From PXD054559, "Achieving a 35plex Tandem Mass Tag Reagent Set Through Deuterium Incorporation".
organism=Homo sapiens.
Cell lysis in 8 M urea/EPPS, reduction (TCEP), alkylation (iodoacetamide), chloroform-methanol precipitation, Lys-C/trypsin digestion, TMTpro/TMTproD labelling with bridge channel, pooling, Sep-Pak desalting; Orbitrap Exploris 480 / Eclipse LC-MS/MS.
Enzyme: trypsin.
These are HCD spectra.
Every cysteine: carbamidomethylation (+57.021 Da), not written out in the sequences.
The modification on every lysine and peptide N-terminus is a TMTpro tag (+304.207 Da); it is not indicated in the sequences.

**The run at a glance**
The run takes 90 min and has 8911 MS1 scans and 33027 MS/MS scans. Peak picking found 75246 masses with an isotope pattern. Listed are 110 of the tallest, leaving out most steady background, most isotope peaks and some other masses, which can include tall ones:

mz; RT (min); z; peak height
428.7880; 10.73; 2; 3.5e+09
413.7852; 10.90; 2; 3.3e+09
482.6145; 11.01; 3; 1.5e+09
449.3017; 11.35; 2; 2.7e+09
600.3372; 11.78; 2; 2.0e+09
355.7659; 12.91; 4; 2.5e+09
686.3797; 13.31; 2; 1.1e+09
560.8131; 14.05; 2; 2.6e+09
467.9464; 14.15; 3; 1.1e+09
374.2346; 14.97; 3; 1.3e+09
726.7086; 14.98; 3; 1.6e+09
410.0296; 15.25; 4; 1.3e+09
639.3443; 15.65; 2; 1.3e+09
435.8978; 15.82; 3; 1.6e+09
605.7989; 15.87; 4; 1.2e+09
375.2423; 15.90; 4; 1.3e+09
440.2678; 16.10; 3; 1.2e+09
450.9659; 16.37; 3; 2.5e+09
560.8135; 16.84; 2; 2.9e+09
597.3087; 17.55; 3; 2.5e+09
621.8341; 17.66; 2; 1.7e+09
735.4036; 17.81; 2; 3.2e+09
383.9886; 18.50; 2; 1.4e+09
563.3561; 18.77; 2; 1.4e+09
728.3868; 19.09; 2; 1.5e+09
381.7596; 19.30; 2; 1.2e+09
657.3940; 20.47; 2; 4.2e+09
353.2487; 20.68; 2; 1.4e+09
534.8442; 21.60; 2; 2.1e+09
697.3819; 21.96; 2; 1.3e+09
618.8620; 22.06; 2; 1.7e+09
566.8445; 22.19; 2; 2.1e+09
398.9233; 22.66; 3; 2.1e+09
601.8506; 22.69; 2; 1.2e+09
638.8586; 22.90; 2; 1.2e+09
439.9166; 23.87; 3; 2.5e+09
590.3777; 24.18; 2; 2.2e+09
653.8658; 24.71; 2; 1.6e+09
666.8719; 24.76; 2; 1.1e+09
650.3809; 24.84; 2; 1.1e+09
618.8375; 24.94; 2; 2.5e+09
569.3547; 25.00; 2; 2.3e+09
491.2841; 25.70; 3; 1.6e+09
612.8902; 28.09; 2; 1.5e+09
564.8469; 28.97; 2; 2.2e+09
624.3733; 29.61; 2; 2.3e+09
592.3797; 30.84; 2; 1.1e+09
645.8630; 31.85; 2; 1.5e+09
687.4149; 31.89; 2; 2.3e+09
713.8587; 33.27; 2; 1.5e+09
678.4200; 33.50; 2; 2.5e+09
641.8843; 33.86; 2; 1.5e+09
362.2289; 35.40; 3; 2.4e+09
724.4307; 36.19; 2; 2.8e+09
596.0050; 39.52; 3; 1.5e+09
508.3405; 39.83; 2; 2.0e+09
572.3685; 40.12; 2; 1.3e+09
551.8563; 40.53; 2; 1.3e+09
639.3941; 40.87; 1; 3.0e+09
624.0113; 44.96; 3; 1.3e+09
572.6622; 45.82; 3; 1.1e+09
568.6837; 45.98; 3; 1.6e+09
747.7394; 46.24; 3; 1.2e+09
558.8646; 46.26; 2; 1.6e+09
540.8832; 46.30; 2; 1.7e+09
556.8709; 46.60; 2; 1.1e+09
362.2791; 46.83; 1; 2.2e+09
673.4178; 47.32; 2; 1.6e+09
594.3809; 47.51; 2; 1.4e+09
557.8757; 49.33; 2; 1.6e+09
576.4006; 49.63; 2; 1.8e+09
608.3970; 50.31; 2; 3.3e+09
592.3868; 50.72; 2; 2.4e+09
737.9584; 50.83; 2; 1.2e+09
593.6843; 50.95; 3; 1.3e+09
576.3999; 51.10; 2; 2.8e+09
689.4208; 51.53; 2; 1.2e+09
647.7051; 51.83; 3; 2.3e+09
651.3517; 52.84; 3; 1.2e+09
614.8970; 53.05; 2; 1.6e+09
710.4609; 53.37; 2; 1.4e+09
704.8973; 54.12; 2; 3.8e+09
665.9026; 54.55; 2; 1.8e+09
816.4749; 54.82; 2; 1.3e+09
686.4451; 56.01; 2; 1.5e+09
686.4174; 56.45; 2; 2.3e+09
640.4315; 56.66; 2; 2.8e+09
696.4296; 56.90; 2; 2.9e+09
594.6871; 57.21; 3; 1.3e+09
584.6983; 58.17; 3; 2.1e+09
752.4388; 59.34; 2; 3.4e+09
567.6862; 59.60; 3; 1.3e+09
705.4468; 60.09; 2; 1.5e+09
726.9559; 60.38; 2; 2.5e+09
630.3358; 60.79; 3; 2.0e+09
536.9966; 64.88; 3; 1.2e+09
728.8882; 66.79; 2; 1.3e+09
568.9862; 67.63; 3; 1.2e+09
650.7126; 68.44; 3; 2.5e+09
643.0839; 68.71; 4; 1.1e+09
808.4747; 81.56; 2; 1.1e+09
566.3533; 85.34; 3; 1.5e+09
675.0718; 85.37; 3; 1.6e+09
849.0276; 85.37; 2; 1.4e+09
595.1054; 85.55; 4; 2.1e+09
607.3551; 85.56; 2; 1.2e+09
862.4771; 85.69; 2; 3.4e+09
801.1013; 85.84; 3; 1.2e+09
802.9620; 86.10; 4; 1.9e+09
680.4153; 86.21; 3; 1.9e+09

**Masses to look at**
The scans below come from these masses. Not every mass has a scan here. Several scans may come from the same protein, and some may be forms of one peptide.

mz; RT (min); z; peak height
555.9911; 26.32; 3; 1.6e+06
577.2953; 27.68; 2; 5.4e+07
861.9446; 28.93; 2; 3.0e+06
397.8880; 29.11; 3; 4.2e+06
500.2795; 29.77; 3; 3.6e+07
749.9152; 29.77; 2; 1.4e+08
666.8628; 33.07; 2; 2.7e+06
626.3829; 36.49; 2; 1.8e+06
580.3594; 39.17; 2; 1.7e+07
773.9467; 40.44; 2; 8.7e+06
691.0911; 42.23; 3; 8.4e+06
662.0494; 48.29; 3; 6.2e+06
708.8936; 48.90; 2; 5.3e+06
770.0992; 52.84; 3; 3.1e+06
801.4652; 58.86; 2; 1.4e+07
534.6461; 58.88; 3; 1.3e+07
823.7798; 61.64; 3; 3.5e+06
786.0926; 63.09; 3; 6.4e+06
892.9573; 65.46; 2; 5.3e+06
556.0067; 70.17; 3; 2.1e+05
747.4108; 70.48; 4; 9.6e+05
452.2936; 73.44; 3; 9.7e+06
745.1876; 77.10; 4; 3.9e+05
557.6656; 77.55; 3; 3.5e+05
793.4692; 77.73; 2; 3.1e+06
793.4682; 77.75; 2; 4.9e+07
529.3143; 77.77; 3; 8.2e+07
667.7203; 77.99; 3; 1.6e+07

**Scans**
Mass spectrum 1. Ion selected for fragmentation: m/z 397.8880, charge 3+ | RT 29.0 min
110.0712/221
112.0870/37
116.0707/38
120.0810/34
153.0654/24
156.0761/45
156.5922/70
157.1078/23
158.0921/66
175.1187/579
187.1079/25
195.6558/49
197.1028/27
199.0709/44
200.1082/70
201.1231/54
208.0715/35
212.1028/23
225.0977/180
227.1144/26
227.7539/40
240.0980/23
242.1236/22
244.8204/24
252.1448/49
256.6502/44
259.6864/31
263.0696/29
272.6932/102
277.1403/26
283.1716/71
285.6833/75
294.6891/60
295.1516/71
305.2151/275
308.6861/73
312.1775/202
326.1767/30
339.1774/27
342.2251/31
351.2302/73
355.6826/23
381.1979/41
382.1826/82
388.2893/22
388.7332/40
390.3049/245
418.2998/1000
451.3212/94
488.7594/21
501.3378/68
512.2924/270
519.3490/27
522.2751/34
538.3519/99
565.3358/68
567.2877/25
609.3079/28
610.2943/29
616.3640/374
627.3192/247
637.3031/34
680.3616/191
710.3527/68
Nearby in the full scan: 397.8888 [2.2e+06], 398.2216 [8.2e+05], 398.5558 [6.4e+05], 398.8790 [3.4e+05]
Best match: LM(+15.99)DLSHR
Assignment confidence: almost certain, 99%
Source protein: Nucleoporin p54 (NUP54, Q7Z3B4)
Peaks accounted for: y1 = 175.1187 | y2 = 312.1775 | y2++ = 156.5922 | y3++ = 200.1082 | y4 = 512.2924 | y4++ = 256.6502 | y5 = 627.3192 | b1 = 418.2998 | b2 = 565.3358 | b3 = 680.3616 | y1-H2O = 157.1078 | y1-NH3 = 158.0921 | y2-NH3 = 295.1516 | y3-H2O = 381.1979 | y3-NH3 = 382.1826 | y5-H2O = 609.3079 | y5-NH3 = 610.2943 | y6-CH4SO = 710.3527 | b2-CH4SO = 501.3378 | b3-CH4SO = 616.3640 | a1 = 390.3049 | int SH-CO = 197.1028 | int LS = 201.1231 | int SH = 225.0977 | int M(+15.99)D = 263.0696 | imm H = 110.0712 | imm R-NH3 = 112.0870 | cleaved tag = 305.2151

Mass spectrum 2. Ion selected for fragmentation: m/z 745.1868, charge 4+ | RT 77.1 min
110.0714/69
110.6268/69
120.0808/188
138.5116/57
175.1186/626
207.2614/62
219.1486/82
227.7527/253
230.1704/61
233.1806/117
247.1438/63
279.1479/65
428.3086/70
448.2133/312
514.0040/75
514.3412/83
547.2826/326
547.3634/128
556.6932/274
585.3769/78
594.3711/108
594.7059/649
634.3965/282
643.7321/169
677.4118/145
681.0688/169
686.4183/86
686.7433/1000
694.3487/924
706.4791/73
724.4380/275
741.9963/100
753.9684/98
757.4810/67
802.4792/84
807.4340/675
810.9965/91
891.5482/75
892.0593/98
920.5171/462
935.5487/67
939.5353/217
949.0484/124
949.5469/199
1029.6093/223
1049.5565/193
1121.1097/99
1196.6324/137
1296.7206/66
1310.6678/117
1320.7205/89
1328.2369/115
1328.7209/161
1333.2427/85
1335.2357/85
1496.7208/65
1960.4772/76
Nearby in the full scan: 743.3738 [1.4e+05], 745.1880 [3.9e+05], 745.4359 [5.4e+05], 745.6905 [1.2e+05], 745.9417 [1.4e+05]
Best match: KIKEAGQNFEIIFVSADR
Assignment confidence: almost certain, 99%
Source protein: Nucleoredoxin (NXN, Q6DKJ4)
Peaks accounted for: y1 = 175.1186 | y4 = 448.2133 | y5 = 547.2826 | y6 = 694.3487 | y7 = 807.4340 | y8 = 920.5171 | y9 = 1049.5565 | y10 = 1196.6324 | y11 = 1310.6678 | y17++ = 1121.1097 | b3+++ = 428.3086 | b4++ = 706.4791 | b5++ = 741.9963 | b6+++ = 514.0040 | b7+++ = 556.6932 | b8++ = 891.5482 | b8+++ = 594.7059 | b9+++ = 643.7321 | b10++ = 1029.6093 | b10+++ = 686.7433 | b11+++ = 724.4380 | int FV-CO = 219.1486 | int FV = 247.1438 | imm F = 120.0808 | b6+++ isotope = 514.3412

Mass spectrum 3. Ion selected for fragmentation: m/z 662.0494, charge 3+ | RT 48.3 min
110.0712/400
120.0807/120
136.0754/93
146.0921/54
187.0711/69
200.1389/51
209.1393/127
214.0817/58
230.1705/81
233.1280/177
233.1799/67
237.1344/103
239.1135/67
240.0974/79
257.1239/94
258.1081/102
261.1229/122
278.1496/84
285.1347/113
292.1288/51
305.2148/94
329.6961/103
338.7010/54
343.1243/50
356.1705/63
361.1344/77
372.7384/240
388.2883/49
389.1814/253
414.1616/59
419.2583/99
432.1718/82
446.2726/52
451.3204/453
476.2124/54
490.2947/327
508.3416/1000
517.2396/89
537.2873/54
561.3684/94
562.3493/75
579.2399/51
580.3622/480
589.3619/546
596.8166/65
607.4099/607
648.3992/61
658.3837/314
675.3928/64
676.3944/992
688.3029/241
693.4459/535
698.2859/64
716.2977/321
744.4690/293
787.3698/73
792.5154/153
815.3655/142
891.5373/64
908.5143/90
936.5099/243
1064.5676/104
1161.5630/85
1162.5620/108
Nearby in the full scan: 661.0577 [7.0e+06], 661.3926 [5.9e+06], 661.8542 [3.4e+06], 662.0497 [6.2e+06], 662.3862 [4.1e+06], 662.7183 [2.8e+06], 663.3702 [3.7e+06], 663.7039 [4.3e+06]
Best match: NAVSPYQQVIEK
Assignment confidence: almost certain, 99%
Source protein: Eukaryotic translation initiation factor 3 subunit E (EIF3E, P60228)
Peaks accounted for: y1 = 451.3204 | y2 = 580.3622 | y3 = 693.4459 | y4 = 792.5154 | b1 = 419.2583 | b2 = 490.2947 | b3 = 589.3619 | b4 = 676.3944 | b6 = 936.5099 | b7 = 1064.5676 | y2-H2O = 562.3493 | b4-H2O = 658.3837 | a3 = 561.3684 | a4 = 648.3992 | a6 = 908.5143 | int PY-CO = 233.1280 | int QQ = 257.1239 | int PY = 261.1229 | int YQ = 292.1288 | int PYQ = 389.1814 | int SPYQ = 476.2124 | int PYQQ = 517.2396 | imm Y = 136.0754 | cleaved tag = 305.2148

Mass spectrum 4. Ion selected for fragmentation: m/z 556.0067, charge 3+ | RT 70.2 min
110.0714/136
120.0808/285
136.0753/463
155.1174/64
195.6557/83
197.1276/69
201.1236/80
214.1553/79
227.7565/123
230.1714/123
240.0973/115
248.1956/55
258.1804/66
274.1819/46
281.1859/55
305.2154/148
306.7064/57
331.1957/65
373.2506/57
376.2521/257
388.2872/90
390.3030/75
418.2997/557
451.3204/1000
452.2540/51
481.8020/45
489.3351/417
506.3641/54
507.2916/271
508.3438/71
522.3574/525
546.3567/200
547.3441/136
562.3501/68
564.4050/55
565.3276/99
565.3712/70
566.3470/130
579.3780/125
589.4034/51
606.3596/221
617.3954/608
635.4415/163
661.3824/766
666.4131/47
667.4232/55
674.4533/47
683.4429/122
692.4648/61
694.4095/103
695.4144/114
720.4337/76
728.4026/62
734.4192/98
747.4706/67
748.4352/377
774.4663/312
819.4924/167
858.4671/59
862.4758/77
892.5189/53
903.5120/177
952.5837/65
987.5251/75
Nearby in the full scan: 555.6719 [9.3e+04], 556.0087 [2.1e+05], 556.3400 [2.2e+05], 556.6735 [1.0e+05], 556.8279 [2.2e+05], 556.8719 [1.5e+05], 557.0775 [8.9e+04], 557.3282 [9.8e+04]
Best match: IQDLEQLAK
Assignment confidence: almost certain, 99%
Source protein: Vesicle transport protein SEC20 (BNIP1, Q12981)
Peaks accounted for: y1 = 451.3204 | y2 = 522.3574 | y3 = 635.4415 | b1 = 418.2997 | b2 = 546.3567 | b3 = 661.3824 | b4 = 774.4663 | b5 = 903.5120 | a1 = 390.3030 | cleaved tag = 305.2154

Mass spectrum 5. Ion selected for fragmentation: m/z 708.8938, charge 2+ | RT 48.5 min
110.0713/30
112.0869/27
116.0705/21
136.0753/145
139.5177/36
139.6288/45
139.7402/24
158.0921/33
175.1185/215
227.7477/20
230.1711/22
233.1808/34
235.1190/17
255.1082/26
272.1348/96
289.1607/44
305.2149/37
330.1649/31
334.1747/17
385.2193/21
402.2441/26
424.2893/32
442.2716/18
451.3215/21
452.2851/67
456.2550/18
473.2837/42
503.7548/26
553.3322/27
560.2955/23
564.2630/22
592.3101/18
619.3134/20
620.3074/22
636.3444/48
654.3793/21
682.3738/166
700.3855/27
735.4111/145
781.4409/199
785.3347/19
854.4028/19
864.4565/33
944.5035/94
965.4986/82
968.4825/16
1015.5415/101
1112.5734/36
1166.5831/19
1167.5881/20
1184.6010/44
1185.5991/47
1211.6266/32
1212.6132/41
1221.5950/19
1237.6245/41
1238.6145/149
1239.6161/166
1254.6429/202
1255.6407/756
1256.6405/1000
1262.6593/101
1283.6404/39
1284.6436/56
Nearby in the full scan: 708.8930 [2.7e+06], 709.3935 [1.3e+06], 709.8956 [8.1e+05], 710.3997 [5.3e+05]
Best match: FTEVYAINR
Assignment confidence: almost certain, 99%
Source protein: Periplakin (PPL, O60437)
Peaks accounted for: y1 = 175.1185 | y2 = 289.1607 | y3 = 402.2441 | y4 = 473.2837 | y5 = 636.3444 | y6 = 735.4111 | y7 = 864.4565 | y8 = 965.4986 | b1 = 452.2851 | b2 = 553.3322 | b3 = 682.3738 | b4 = 781.4409 | b5 = 944.5035 | b6 = 1015.5415 | y1-NH3 = 158.0921 | y2-NH3 = 272.1348 | y3-NH3 = 385.2193 | y4-NH3 = 456.2550 | y5-NH3 = 619.3134 | a1 = 424.2893 | a3 = 654.3793 | prec-NH3++ = 700.3855 | int TEV = 330.1649 | int VYA = 334.1747 | imm R-NH3 = 112.0869 | imm Y = 136.0753 | cleaved tag = 305.2149

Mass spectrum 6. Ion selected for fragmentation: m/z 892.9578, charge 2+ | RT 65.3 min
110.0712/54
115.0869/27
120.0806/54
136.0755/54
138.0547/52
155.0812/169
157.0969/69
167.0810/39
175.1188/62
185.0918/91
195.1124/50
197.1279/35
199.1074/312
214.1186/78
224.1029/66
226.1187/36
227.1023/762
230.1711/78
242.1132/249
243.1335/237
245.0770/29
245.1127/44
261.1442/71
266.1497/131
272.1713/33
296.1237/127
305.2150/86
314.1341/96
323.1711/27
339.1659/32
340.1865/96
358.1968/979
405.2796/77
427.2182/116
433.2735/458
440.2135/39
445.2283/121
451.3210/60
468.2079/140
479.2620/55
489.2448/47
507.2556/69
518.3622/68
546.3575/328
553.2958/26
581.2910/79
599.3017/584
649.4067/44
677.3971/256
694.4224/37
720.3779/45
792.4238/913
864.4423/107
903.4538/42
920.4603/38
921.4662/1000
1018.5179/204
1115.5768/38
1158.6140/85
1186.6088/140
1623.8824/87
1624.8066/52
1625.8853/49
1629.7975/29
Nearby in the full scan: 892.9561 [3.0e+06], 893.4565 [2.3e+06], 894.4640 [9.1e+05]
Best match: QLMDEPPAPGSPEL
Assignment confidence: almost certain, 99%
Source protein: Valine--tRNA ligase, mitochondrial (VARS2, Q5ST30)
Peaks accounted for: y2 = 261.1442 | y3 = 358.1968 | y4 = 445.2283 | y6 = 599.3017 | y9 = 864.4423 | b1 = 433.2735 | b2 = 546.3575 | b3 = 677.3971 | b4 = 792.4238 | b5 = 921.4662 | b6 = 1018.5179 | b7 = 1115.5768 | b8 = 1186.6088 | y2-H2O = 243.1335 | y3-H2O = 340.1865 | y4-H2O = 427.2182 | y6-H2O = 581.2910 | b5-H2O = 903.4538 | a1 = 405.2796 | a2 = 518.3622 | a3 = 649.4067 | a8 = 1158.6140 | int PG = 155.0812 | int SP-CO = 157.0969 | int SP-H2O = 167.0810 | int SP = 185.0918 | int PP = 195.1124 | int EP-CO = 199.1074 | int PGS-H2O = 224.1029 | int APG = 226.1187 | int EP = 227.1023 | int PGS = 242.1132 | int DE = 245.0770 | int PPA = 266.1497 | int SPE-H2O = 296.1237 | int SPE = 314.1341 | int PAPG = 323.1711 | int PGSP = 339.1659 | int PGSPE = 468.2079 | int PPAPGS = 507.2556 | cleaved tag = 305.2150

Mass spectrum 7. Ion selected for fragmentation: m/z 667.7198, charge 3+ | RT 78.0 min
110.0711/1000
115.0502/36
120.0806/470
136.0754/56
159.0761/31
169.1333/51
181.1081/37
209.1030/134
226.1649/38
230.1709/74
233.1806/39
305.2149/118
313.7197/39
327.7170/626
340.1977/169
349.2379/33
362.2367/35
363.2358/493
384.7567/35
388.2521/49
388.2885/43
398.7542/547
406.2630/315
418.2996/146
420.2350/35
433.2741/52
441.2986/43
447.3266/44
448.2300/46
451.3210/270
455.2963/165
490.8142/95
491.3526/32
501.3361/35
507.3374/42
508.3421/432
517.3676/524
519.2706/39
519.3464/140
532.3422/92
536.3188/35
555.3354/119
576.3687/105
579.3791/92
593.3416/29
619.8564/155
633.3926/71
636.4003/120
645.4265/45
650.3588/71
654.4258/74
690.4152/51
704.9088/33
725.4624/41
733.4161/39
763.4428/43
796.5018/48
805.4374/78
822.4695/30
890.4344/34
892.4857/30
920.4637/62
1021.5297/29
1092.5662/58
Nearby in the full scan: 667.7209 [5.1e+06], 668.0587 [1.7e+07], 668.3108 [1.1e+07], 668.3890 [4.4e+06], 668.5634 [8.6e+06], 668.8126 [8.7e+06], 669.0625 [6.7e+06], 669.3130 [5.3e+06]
Best match: LVHAALAEELGGPVHAL
Assignment confidence: almost certain, 99%
Source protein: BolA-like protein 1 (BOLA1, Q9Y3E2)
Peaks accounted for: y3 = 340.1977 | y5 = 536.3188 | y6 = 593.3416 | y7 = 650.3588 | y8 = 763.4428 | y9 = 892.4857 | y10 = 1021.5297 | y11 = 1092.5662 | b1 = 418.2996 | b2 = 517.3676 | b3 = 654.4258 | b3++ = 327.7170 | b4 = 725.4624 | b4++ = 363.2358 | b5 = 796.5018 | b5++ = 398.7542 | b6++ = 455.2963 | b7++ = 490.8142 | b8++ = 555.3354 | b9++ = 619.8564 | b11++ = 704.9088 | b12++ = 733.4161 | b14-H2O++ = 822.4695 | int GG = 115.0502 | int HA-CO = 181.1081 | int HA = 209.1030 | imm H = 110.0711 | cleaved tag = 305.2149

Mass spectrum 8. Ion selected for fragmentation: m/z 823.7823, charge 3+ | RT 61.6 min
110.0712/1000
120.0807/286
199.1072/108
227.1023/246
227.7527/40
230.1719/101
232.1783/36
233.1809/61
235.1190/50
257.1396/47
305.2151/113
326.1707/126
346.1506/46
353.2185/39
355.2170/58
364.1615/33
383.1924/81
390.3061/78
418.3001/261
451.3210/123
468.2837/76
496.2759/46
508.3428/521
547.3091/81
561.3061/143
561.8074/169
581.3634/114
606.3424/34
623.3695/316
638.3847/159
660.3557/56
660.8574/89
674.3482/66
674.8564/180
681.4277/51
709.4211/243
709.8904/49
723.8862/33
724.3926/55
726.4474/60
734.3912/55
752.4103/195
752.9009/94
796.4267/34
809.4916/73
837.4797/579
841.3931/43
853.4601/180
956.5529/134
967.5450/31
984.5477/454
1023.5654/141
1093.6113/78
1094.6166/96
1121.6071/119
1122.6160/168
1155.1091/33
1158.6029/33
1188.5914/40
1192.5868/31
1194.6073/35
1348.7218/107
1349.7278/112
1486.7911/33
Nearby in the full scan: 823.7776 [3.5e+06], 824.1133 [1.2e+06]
Best match: LYGAQFHPEVGLTEN(+0.98)GK
Assignment confidence: almost certain, 99%
Source protein: GMP synthase [glutamine-hydrolyzing] (GMPS, P49915)
Peaks accounted for: y1 = 451.3210 | y2 = 508.3428 | y3 = 623.3695 | y4 = 752.4103 | y5 = 853.4601 | y7 = 1023.5654 | y10 = 1348.7218 | b1 = 418.3001 | b2 = 581.3634 | b3 = 638.3847 | b4 = 709.4211 | b5 = 837.4797 | b6 = 984.5477 | b7 = 1121.6071 | b7++ = 561.3061 | b9++ = 674.3482 | b10++ = 723.8862 | y3-NH3 = 606.3424 | a1 = 390.3061 | a4 = 681.4277 | a6 = 956.5529 | a7 = 1093.6113 | int PE-CO = 199.1072 | int PE = 227.1023 | int HP = 235.1190 | int PEV = 326.1707 | int HPE-H2O = 346.1506 | int HPE = 364.1615 | int PEVG = 383.1924 | int PEVGL = 496.2759 | imm H = 110.0712 | imm F = 120.0807 | cleaved tag = 305.2151 | b7++ isotope = 561.8074 | b10++ isotope = 724.3926 | a7 isotope = 1094.6166 | y10 isotope = 1349.7278

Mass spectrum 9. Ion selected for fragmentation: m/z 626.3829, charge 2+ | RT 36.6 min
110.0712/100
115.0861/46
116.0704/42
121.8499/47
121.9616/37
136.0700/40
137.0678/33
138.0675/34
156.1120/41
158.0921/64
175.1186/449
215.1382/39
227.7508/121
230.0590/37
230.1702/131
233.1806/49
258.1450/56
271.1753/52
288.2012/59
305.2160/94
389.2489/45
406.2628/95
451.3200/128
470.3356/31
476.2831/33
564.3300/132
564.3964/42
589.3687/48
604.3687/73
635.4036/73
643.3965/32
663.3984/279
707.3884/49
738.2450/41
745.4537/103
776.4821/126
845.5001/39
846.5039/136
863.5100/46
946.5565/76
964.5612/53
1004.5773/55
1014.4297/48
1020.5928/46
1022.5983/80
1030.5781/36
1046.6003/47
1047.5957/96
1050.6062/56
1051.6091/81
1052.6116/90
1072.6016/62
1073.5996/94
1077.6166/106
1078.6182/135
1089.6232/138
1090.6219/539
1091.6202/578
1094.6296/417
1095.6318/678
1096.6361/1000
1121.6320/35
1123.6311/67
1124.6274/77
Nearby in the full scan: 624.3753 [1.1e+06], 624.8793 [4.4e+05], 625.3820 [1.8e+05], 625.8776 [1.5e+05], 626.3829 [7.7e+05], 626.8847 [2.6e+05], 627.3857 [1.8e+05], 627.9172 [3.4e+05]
Best match: TTGVLSTLR
Assignment confidence: almost certain, 99%
Source protein: GMP synthase [glutamine-hydrolyzing] (GMPS, P49915)
Peaks accounted for: y1 = 175.1186 | y2 = 288.2012 | y3 = 389.2489 | y4 = 476.2831 | y5 = 589.3687 | y7 = 745.4537 | y8 = 846.5039 | b1 = 406.2628 | b3 = 564.3300 | b4 = 663.3984 | b5 = 776.4821 | b6 = 863.5100 | b7 = 964.5612 | y1-NH3 = 158.0921 | y2-NH3 = 271.1753 | b6-H2O = 845.5001 | b7-H2O = 946.5565 | a4 = 635.4036 | int TGV = 258.1450 | cleaved tag = 305.2160

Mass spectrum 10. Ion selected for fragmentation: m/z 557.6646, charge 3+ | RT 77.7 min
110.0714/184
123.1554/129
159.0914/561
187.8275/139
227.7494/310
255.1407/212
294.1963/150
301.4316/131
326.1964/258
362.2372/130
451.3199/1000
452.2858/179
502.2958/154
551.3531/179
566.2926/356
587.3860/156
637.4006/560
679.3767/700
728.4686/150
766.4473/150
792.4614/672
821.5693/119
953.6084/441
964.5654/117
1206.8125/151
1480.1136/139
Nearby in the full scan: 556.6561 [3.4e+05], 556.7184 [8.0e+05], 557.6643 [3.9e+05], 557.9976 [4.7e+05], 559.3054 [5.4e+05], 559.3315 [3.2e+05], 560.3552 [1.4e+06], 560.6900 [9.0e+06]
Best match: GM(+15.99)GILLEWK
Assignment confidence: almost certain, 99%
Source protein: 2-hydroxyacylsphingosine 1-beta-galactosyltransferase (UGT8, Q16880)
Peaks accounted for: y1 = 451.3199 | y2 = 637.4006 | y3 = 766.4473 | b1 = 362.2372 | b3 = 566.2926 | b4 = 679.3767 | b5 = 792.4614 | b3-CH4SO = 502.2958 | imm W = 159.0914

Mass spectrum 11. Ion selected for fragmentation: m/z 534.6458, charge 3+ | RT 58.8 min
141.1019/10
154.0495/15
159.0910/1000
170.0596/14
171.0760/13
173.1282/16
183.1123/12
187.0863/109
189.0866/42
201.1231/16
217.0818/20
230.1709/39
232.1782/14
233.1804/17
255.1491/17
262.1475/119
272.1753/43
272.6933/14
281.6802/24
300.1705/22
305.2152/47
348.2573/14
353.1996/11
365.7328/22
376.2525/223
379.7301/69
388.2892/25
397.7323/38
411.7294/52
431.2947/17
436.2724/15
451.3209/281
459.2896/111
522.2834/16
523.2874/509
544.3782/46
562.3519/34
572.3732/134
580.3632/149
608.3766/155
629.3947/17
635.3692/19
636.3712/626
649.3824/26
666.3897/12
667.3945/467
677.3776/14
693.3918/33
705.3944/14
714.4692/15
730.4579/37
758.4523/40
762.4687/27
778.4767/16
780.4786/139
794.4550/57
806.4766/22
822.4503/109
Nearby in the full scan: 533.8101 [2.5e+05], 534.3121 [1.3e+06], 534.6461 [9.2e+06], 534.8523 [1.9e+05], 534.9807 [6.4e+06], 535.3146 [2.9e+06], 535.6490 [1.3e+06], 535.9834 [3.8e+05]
Best match: AM(+15.99)LWLSEK
Assignment confidence: almost certain, 99%
Source protein: ATP-dependent 6-phosphofructokinase, liver type (PFKL, P17858)
Peaks accounted for: y1 = 451.3209 | y2 = 580.3632 | y3 = 667.3945 | y4 = 780.4786 | b1 = 376.2525 | b2 = 523.2874 | b3 = 636.3712 | b4 = 822.4503 | y2-H2O = 562.3519 | y2-H2O++ = 281.6802 | y3-H2O = 649.3824 | y4-H2O = 762.4687 | b2-CH4SO = 459.2896 | b3-CH4SO = 572.3732 | b4-CH4SO = 758.4523 | a1 = 348.2573 | a3 = 608.3766 | a4 = 794.4550 | int LS-CO = 173.1282 | int LS-H2O = 183.1123 | int SE-CO = 189.0866 | int LS = 201.1231 | int SE = 217.0818 | int LW-CO = 272.1753 | int LW = 300.1705 | imm W = 159.0910 | cleaved tag = 305.2152

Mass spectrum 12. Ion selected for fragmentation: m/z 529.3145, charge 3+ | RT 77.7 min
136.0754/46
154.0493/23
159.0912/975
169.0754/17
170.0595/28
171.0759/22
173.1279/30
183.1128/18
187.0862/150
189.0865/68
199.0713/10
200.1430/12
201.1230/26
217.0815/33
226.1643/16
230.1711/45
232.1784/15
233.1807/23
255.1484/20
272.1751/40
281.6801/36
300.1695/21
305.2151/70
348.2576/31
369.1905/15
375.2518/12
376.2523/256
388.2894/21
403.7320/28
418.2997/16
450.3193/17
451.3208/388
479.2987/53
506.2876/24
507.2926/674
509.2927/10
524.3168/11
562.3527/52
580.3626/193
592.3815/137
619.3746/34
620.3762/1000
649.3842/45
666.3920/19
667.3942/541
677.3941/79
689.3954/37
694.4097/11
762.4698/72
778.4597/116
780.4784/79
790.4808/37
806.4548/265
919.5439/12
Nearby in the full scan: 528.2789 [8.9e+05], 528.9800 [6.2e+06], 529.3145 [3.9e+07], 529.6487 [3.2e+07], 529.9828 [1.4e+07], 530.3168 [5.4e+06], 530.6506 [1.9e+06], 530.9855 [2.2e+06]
Relative to scan 11, the neutral mass is about 15.99 Da lighter. The peaks in common include that scan's b1, y1, y2, y3 and y4. Moved by the same mass: that scan's b2 to 507.2926, b3 to 620.3762, b4 to 806.4548.
Best match: AMLWLSEK
Assignment confidence: almost certain, 99%
Source protein: ATP-dependent 6-phosphofructokinase, liver type (PFKL, P17858)
Peaks accounted for: y1 = 451.3208 | y1++ = 226.1643 | y2 = 580.3626 | y3 = 667.3942 | y4 = 780.4784 | b1 = 376.2523 | b2 = 507.2926 | b3 = 620.3762 | b4 = 806.4548 | b5 = 919.5439 | y2-H2O = 562.3527 | y2-H2O++ = 281.6801 | y3-H2O = 649.3842 | y4-H2O = 762.4698 | a1 = 348.2576 | a2 = 479.2987 | a3 = 592.3815 | a4 = 778.4597 | int LS-CO = 173.1279 | int LS-H2O = 183.1128 | int SE-CO = 189.0865 | int SE-H2O = 199.0713 | int LS = 201.1230 | int SE = 217.0815 | int LW-CO = 272.1751 | int LW = 300.1695 | imm W = 159.0912 | cleaved tag = 305.2151

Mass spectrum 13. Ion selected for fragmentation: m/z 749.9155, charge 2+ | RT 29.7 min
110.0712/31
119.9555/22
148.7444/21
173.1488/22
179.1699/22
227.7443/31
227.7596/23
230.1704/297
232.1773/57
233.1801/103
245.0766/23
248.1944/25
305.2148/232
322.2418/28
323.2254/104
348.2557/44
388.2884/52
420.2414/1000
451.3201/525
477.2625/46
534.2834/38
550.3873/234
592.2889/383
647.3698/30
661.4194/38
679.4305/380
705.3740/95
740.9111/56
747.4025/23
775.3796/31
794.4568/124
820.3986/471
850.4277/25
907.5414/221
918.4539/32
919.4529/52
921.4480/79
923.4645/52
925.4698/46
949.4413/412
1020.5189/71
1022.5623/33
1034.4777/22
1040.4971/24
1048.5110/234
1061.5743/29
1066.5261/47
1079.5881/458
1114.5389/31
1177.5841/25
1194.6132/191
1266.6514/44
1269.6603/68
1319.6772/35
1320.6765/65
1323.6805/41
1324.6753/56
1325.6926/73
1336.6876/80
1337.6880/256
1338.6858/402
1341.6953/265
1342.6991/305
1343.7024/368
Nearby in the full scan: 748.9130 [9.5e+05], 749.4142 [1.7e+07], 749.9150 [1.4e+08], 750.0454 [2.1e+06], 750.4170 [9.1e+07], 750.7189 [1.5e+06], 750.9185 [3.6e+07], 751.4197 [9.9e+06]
Best match: N(+0.98)GDLDEVK
Assignment confidence: almost certain, 99%
Source protein: Myotrophin (MTPN, P58546)
Peaks accounted for: y1 = 451.3201 | y2 = 550.3873 | y3 = 679.4305 | y4 = 794.4568 | y5 = 907.5414 | y6 = 1022.5623 | y7 = 1079.5881 | b1 = 420.2414 | b2 = 477.2625 | b3 = 592.2889 | b4 = 705.3740 | b5 = 820.3986 | b6 = 949.4413 | b7 = 1048.5110 | y3-H2O = 661.4194 | y7-H2O = 1061.5743 | a6 = 921.4480 | a7 = 1020.5189 | prec-H2O++ = 740.9111 | int DE = 245.0766 | cleaved tag = 305.2148

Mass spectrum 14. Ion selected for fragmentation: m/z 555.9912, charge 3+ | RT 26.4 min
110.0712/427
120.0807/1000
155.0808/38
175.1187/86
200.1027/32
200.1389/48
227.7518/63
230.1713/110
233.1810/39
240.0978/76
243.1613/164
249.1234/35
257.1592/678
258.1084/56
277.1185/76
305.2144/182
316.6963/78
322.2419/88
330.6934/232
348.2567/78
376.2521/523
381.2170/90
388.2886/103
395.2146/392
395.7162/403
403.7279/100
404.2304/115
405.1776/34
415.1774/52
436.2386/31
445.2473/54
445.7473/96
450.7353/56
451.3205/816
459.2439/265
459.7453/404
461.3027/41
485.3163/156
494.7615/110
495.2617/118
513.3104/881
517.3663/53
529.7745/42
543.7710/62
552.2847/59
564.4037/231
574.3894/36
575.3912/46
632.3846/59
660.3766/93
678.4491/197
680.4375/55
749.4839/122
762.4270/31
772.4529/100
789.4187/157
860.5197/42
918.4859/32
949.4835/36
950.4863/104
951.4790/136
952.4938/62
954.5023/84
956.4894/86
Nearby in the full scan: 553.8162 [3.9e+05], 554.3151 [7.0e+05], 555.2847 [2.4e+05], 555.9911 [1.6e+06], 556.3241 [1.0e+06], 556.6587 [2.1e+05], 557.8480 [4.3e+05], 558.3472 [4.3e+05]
Best match: AHFEQANIK
Assignment confidence: almost certain, 99%
Source protein: Nucleoporin p54 (NUP54, Q7Z3B4)
Peaks accounted for: y1 = 451.3205 | y2 = 564.4037 | y3 = 678.4491 | y4 = 749.4839 | b1 = 376.2521 | b2 = 513.3104 | b2++ = 257.1592 | b3 = 660.3766 | b3++ = 330.6934 | b4 = 789.4187 | b4++ = 395.2146 | b5++ = 459.2439 | b6++ = 494.7615 | y5-NH3 = 860.5197 | b5-NH3++ = 450.7353 | a1 = 348.2567 | a2 = 485.3163 | a3 = 632.3846 | int QA = 200.1027 | int EQ-H2O = 240.0978 | int FE-CO = 249.1234 | int EQ = 258.1084 | int FE = 277.1185 | int FEQ = 405.1776 | imm H = 110.0712 | imm F = 120.0807 | cleaved tag = 305.2144 | b4++ isotope = 395.7162 | b6++ isotope = 495.2617

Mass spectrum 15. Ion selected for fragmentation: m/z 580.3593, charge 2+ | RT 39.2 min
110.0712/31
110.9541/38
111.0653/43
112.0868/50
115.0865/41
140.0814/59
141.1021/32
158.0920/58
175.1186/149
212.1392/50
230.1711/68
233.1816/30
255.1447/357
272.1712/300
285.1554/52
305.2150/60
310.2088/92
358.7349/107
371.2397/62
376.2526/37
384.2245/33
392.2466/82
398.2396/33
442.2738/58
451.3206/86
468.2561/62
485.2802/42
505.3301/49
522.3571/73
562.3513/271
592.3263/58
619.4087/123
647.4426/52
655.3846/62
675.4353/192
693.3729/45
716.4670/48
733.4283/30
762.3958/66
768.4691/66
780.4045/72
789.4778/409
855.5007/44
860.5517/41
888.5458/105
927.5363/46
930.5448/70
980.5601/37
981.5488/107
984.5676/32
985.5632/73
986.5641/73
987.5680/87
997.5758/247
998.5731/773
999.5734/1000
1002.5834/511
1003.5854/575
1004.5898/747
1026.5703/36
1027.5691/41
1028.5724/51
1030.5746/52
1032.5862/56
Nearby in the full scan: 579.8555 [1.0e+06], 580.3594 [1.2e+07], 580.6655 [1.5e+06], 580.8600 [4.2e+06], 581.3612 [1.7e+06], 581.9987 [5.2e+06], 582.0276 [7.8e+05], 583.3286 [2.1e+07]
Best match: SLGINVPR
Assignment confidence: almost certain, 99%
Source protein: UTP--glucose-1-phosphate uridylyltransferase (UGP2, Q16851)
Peaks accounted for: y1 = 175.1186 | y2 = 272.1712 | y3 = 371.2397 | y4 = 485.2802 | y6 = 655.3846 | y7 = 768.4691 | b1 = 392.2466 | b2 = 505.3301 | b3 = 562.3513 | b4 = 675.4353 | b5 = 789.4778 | b6 = 888.5458 | y1-NH3 = 158.0920 | y2-NH3 = 255.1447 | y4-NH3 = 468.2561 | a4 = 647.4426 | a6 = 860.5517 | int GIN = 285.1554 | int GINV = 384.2245 | int LGIN = 398.2396 | imm R-NH3 = 112.0868 | cleaved tag = 305.2150

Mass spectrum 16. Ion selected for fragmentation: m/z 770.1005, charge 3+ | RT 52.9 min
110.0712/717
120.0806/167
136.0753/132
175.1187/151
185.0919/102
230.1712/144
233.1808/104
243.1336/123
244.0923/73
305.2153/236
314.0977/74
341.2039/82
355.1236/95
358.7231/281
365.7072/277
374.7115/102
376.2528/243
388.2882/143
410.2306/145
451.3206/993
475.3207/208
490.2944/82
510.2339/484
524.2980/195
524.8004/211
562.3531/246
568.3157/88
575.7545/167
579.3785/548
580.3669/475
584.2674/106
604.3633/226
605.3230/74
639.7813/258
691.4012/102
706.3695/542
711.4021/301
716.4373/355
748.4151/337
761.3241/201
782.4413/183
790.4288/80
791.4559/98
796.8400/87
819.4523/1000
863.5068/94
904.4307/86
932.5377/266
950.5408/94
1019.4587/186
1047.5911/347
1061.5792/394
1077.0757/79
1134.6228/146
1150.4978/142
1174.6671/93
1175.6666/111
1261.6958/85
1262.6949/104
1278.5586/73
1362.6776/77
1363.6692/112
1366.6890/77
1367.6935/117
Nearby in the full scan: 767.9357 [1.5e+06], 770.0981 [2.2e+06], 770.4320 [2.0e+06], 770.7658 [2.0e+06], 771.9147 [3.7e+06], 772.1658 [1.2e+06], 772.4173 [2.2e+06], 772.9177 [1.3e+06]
Best match: AVESGALELSPSFHQK
Assignment confidence: almost certain, 99%
Source protein: Valine--tRNA ligase, mitochondrial (VARS2, Q5ST30)
Peaks accounted for: y1 = 451.3206 | y2 = 579.3785 | y3 = 716.4373 | y3++ = 358.7231 | y4 = 863.5068 | y5 = 950.5408 | y6 = 1047.5911 | y6++ = 524.2980 | y7 = 1134.6228 | b1 = 376.2528 | b2 = 475.3207 | b3 = 604.3633 | b4 = 691.4012 | b5 = 748.4151 | b6 = 819.4523 | b7 = 932.5377 | b8 = 1061.5792 | b9 = 1174.6671 | b10 = 1261.6958 | y2-NH3 = 562.3531 | a6 = 791.4559 | int SP = 185.0919 | int LE = 243.1336 | imm H = 110.0712 | imm F = 120.0806 | cleaved tag = 305.2153 | y6++ isotope = 524.8004 | b9 isotope = 1175.6666 | b10 isotope = 1262.6949

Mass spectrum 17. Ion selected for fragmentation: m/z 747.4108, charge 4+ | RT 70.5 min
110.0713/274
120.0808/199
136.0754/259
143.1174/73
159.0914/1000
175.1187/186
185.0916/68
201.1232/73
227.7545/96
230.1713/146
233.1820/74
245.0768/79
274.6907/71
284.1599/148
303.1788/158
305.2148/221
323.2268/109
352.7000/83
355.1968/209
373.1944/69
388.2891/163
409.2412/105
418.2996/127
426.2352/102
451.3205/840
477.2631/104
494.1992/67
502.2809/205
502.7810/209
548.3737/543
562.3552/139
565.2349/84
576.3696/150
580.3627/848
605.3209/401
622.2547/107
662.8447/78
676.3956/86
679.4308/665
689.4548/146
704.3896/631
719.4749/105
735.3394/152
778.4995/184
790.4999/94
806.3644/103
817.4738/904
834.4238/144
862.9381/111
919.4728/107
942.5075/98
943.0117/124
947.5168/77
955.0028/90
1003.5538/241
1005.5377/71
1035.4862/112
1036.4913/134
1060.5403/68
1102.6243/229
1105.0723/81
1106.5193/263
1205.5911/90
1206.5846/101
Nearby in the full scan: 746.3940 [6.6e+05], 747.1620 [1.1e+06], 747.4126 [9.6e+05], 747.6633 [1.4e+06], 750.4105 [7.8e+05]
Best match: no reliable match

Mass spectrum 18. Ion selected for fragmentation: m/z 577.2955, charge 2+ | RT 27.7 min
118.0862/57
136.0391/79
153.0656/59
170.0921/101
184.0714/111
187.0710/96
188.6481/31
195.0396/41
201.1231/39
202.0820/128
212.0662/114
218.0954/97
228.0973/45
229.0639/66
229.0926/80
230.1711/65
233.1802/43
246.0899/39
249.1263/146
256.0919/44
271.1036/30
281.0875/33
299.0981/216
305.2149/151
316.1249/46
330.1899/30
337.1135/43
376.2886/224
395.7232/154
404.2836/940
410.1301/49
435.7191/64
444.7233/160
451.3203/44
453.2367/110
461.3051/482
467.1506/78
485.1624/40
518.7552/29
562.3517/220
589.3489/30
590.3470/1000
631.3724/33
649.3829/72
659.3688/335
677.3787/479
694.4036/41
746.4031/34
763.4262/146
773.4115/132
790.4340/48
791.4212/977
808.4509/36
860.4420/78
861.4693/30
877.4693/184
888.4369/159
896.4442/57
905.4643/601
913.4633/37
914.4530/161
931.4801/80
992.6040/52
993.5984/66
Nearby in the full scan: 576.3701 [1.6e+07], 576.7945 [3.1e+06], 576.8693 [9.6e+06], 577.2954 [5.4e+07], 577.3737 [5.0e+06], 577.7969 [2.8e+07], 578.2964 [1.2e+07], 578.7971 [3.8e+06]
Best match: VGESNNMV
Assignment confidence: almost certain, 99%
Source protein: Vesicle transport protein GOT1B (GOLT1B, Q9Y3E0)
Peaks accounted for: y1 = 118.0862 | y2 = 249.1263 | b1 = 404.2836 | b2 = 461.3051 | b3 = 590.3470 | b4 = 677.3787 | b5 = 791.4212 | b6 = 905.4643 | b4-H2O = 659.3688 | b5-H2O = 773.4115 | b6-NH3 = 888.4369 | a1 = 376.2886 | a3 = 562.3517 | a4 = 649.3829 | a5 = 763.4262 | a6 = 877.4693 | int SN-H2O = 184.0714 | int GE = 187.0710 | int SN = 202.0820 | int NM-CO = 218.0954 | int NN = 229.0926 | int NM = 246.0899 | int SNN = 316.1249 | cleaved tag = 305.2149

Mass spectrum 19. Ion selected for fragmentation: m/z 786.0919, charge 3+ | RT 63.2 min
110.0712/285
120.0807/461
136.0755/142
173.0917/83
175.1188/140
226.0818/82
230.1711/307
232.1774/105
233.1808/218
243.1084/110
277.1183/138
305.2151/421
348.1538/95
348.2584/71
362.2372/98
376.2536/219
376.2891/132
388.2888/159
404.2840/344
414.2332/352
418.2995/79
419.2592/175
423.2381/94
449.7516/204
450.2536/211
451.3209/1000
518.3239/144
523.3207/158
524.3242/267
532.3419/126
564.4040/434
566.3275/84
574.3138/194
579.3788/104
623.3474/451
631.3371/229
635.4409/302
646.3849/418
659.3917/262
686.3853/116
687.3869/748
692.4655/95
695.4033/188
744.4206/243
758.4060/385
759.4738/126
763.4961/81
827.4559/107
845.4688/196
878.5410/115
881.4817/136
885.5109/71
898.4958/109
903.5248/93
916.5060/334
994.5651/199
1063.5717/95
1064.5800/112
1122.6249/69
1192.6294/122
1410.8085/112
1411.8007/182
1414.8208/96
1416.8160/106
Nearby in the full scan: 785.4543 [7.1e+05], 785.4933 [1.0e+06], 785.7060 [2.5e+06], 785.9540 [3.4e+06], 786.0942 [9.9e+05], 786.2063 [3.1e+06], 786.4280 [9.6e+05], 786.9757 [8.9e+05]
Best match: GPDGLTAFEATDNQAIK
Assignment confidence: almost certain, 99%
Source protein: Myotrophin (MTPN, P58546)
Peaks accounted for: y1 = 451.3209 | y2 = 564.4040 | y3 = 635.4409 | y4 = 763.4961 | b1 = 362.2372 | b3 = 574.3138 | b4 = 631.3371 | b5 = 744.4206 | b6 = 845.4688 | b7 = 916.5060 | b8 = 1063.5717 | b6-H2O = 827.4559 | b7-H2O = 898.4958 | int AFE = 348.1538 | imm F = 120.0807 | cleaved tag = 305.2151 | b8 isotope = 1064.5800

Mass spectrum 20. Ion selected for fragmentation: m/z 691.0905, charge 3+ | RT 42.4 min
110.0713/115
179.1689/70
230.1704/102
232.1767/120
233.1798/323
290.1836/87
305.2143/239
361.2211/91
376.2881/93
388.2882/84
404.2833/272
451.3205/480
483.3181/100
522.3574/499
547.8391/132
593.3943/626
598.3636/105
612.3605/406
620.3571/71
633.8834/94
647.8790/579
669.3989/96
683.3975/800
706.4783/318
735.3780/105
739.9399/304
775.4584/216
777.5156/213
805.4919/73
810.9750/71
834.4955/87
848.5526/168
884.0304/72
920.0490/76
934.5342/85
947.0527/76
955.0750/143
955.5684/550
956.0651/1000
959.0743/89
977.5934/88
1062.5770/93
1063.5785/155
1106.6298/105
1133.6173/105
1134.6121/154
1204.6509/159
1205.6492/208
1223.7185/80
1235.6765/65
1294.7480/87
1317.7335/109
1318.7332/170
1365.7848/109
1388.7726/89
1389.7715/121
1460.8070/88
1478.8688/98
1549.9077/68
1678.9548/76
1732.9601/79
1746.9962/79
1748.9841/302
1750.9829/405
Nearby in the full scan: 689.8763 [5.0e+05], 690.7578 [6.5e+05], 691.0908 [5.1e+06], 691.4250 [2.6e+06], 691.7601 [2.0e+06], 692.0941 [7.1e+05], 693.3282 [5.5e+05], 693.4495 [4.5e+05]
Best match: VKEEEAALAAK
Assignment confidence: almost certain, 99%
Source protein: Periplakin (PPL, O60437)
Peaks accounted for: y1 = 451.3205 | y2 = 522.3574 | y3 = 593.3943 | y4 = 706.4783 | y5 = 777.5156 | y6 = 848.5526 | y7 = 977.5934 | y8 = 1106.6298 | y9 = 1235.6765 | y10++ = 834.4955 | b1 = 404.2833 | b3++ = 483.3181 | b4++ = 547.8391 | b5 = 1223.7185 | b5++ = 612.3605 | b6 = 1294.7480 | b6++ = 647.8790 | b7 = 1365.7848 | b7++ = 683.3975 | b8 = 1478.8688 | b8++ = 739.9399 | b9 = 1549.9077 | b9++ = 775.4584 | b10++ = 810.9750 | a1 = 376.2881 | cleaved tag = 305.2143

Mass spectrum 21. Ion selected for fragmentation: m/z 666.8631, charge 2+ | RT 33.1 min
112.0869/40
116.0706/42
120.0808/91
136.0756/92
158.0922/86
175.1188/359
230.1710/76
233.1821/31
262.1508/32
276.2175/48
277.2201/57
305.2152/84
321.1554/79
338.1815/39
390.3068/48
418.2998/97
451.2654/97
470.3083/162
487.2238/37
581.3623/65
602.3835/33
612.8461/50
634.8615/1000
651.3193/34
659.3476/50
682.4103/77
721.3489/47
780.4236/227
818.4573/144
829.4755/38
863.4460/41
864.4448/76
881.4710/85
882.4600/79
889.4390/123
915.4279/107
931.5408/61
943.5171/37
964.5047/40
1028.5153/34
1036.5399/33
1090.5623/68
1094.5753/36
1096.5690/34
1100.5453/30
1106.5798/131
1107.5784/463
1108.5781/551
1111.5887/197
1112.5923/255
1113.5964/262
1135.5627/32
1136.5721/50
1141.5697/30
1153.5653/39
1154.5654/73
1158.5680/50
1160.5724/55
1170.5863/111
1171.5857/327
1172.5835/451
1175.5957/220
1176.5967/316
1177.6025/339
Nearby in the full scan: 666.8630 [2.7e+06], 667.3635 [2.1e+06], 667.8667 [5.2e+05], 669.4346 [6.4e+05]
Best match: IYTFNQSR
Assignment confidence: highly likely, 90%
Source protein: UTP--glucose-1-phosphate uridylyltransferase (UGP2, Q16851)
Peaks accounted for: y1 = 175.1188 | y2 = 262.1508 | y5 = 651.3193 | y7 = 915.4279 | b1 = 418.2998 | b2 = 581.3623 | b3 = 682.4103 | b4 = 829.4755 | b5 = 943.5171 | y1-NH3 = 158.0922 | y4-NH3 = 487.2238 | b7-NH3 = 1141.5697 | a1 = 390.3068 | imm R-NH3 = 112.0869 | imm F = 120.0808 | imm Y = 136.0756 | cleaved tag = 305.2152

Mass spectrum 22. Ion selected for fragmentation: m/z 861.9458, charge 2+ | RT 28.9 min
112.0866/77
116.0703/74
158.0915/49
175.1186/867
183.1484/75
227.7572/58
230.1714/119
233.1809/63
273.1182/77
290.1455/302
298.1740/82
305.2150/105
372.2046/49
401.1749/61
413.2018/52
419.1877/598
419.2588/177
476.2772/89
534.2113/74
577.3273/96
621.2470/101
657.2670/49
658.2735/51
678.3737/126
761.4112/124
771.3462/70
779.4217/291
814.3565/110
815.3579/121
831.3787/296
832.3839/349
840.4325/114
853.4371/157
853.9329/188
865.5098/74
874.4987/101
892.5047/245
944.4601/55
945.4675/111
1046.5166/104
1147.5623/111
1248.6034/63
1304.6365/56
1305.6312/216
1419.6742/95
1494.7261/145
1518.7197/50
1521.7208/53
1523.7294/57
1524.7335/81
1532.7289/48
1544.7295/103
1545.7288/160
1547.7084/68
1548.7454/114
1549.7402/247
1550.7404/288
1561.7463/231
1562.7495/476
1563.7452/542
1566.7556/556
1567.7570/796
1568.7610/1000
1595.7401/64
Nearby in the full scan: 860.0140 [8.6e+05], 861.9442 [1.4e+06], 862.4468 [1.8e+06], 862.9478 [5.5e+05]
Best match: NGTTTLPISDEDR
Assignment confidence: almost certain, 99%
Source protein: GMP synthase [glutamine-hydrolyzing] (GMPS, P49915)
Peaks accounted for: y1 = 175.1186 | y2 = 290.1455 | y3 = 419.1877 | y4 = 534.2113 | y5 = 621.2470 | y7 = 831.3787 | y8 = 944.4601 | y12 = 1304.6365 | b1 = 419.2588 | b2 = 476.2772 | b3 = 577.3273 | b4 = 678.3737 | b5 = 779.4217 | b6 = 892.5047 | y1-NH3 = 158.0915 | y2-NH3 = 273.1182 | y3-H2O = 401.1749 | y7-NH3 = 814.3565 | b5-H2O = 761.4112 | b6-H2O = 874.4987 | prec-NH3++ = 853.4371 | int PIS = 298.1740 | int PISD = 413.2018 | int PISDED = 657.2670 | imm R-NH3 = 112.0866 | cleaved tag = 305.2150 | prec-NH3++ isotope = 853.9329

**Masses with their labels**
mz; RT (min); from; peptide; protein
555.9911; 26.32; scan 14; AHFEQANIK; NUP54
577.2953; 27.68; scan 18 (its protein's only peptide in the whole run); VGESNNMV; GOLT1B (rests on one peptide)
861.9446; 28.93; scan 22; NGTTTLPISDEDR; GMPS
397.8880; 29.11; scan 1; LM(+15.99)DLSHR; NUP54
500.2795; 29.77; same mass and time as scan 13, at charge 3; N(+0.98)GDLDEVK; MTPN
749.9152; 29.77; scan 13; N(+0.98)GDLDEVK; MTPN
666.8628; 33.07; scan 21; IYTFNQSR; UGP2
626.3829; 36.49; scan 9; TTGVLSTLR; GMPS
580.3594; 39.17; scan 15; SLGINVPR; UGP2
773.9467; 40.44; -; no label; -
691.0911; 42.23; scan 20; VKEEEAALAAK; PPL
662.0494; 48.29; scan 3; NAVSPYQQVIEK; EIF3E
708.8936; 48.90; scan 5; FTEVYAINR; PPL
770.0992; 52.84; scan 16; AVESGALELSPSFHQK; VARS2
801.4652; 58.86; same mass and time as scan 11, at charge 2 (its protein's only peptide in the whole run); AM(+15.99)LWLSEK; PFKL (rests on one peptide)
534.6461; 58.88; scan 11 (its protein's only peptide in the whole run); AM(+15.99)LWLSEK; PFKL (rests on one peptide)
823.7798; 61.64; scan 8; LYGAQFHPEVGLTEN(+0.98)GK; GMPS
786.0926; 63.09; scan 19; GPDGLTAFEATDNQAIK; MTPN
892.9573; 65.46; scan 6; QLMDEPPAPGSPEL; VARS2
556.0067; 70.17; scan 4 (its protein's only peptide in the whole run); IQDLEQLAK; BNIP1 (rests on one peptide)
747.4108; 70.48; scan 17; no label; -
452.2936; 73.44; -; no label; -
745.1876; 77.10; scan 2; KIKEAGQNFEIIFVSADR; NXN
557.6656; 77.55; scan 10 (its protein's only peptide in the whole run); GM(+15.99)GILLEWK; UGT8 (rests on one peptide)
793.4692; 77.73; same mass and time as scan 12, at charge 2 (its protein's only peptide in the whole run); AMLWLSEK; PFKL (rests on one peptide)
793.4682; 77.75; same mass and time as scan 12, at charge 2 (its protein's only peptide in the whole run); AMLWLSEK; PFKL (rests on one peptide)
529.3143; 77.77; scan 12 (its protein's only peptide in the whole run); AMLWLSEK; PFKL (rests on one peptide)
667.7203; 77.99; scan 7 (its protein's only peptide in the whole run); LVHAALAEELGGPVHAL; BOLA1 (rests on one peptide)

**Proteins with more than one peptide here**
- Scans 1 and 14: 2 peptides of Nucleoporin p54 (NUP54, Q7Z3B4). These scans cover residues 263-271 and 379-385 of its 507 residues.
- Scans 5 and 20: 2 peptides of Periplakin (PPL, O60437). These scans cover residues 835-854 of its 1756 residues.
- Scans 6 and 16: 2 peptides of Valine--tRNA ligase, mitochondrial (VARS2, Q5ST30). These scans cover residues 494-509 and 1050-1063 of its 1063 residues.
- Scans 8, 9 and 22: 3 peptides of GMP synthase [glutamine-hydrolyzing] (GMPS, P49915). These scans cover residues 184-200, 305-317 and 581-589 of its 693 residues.
- Scans 13 and 19: 2 peptides of Myotrophin (MTPN, P58546). These scans cover residues 12-19 and 98-114 of its 118 residues.
- Scans 15 and 21: 2 peptides of UTP--glucose-1-phosphate uridylyltransferase (UGP2, Q16851). These scans cover residues 185-192 and 382-389 of its 508 residues.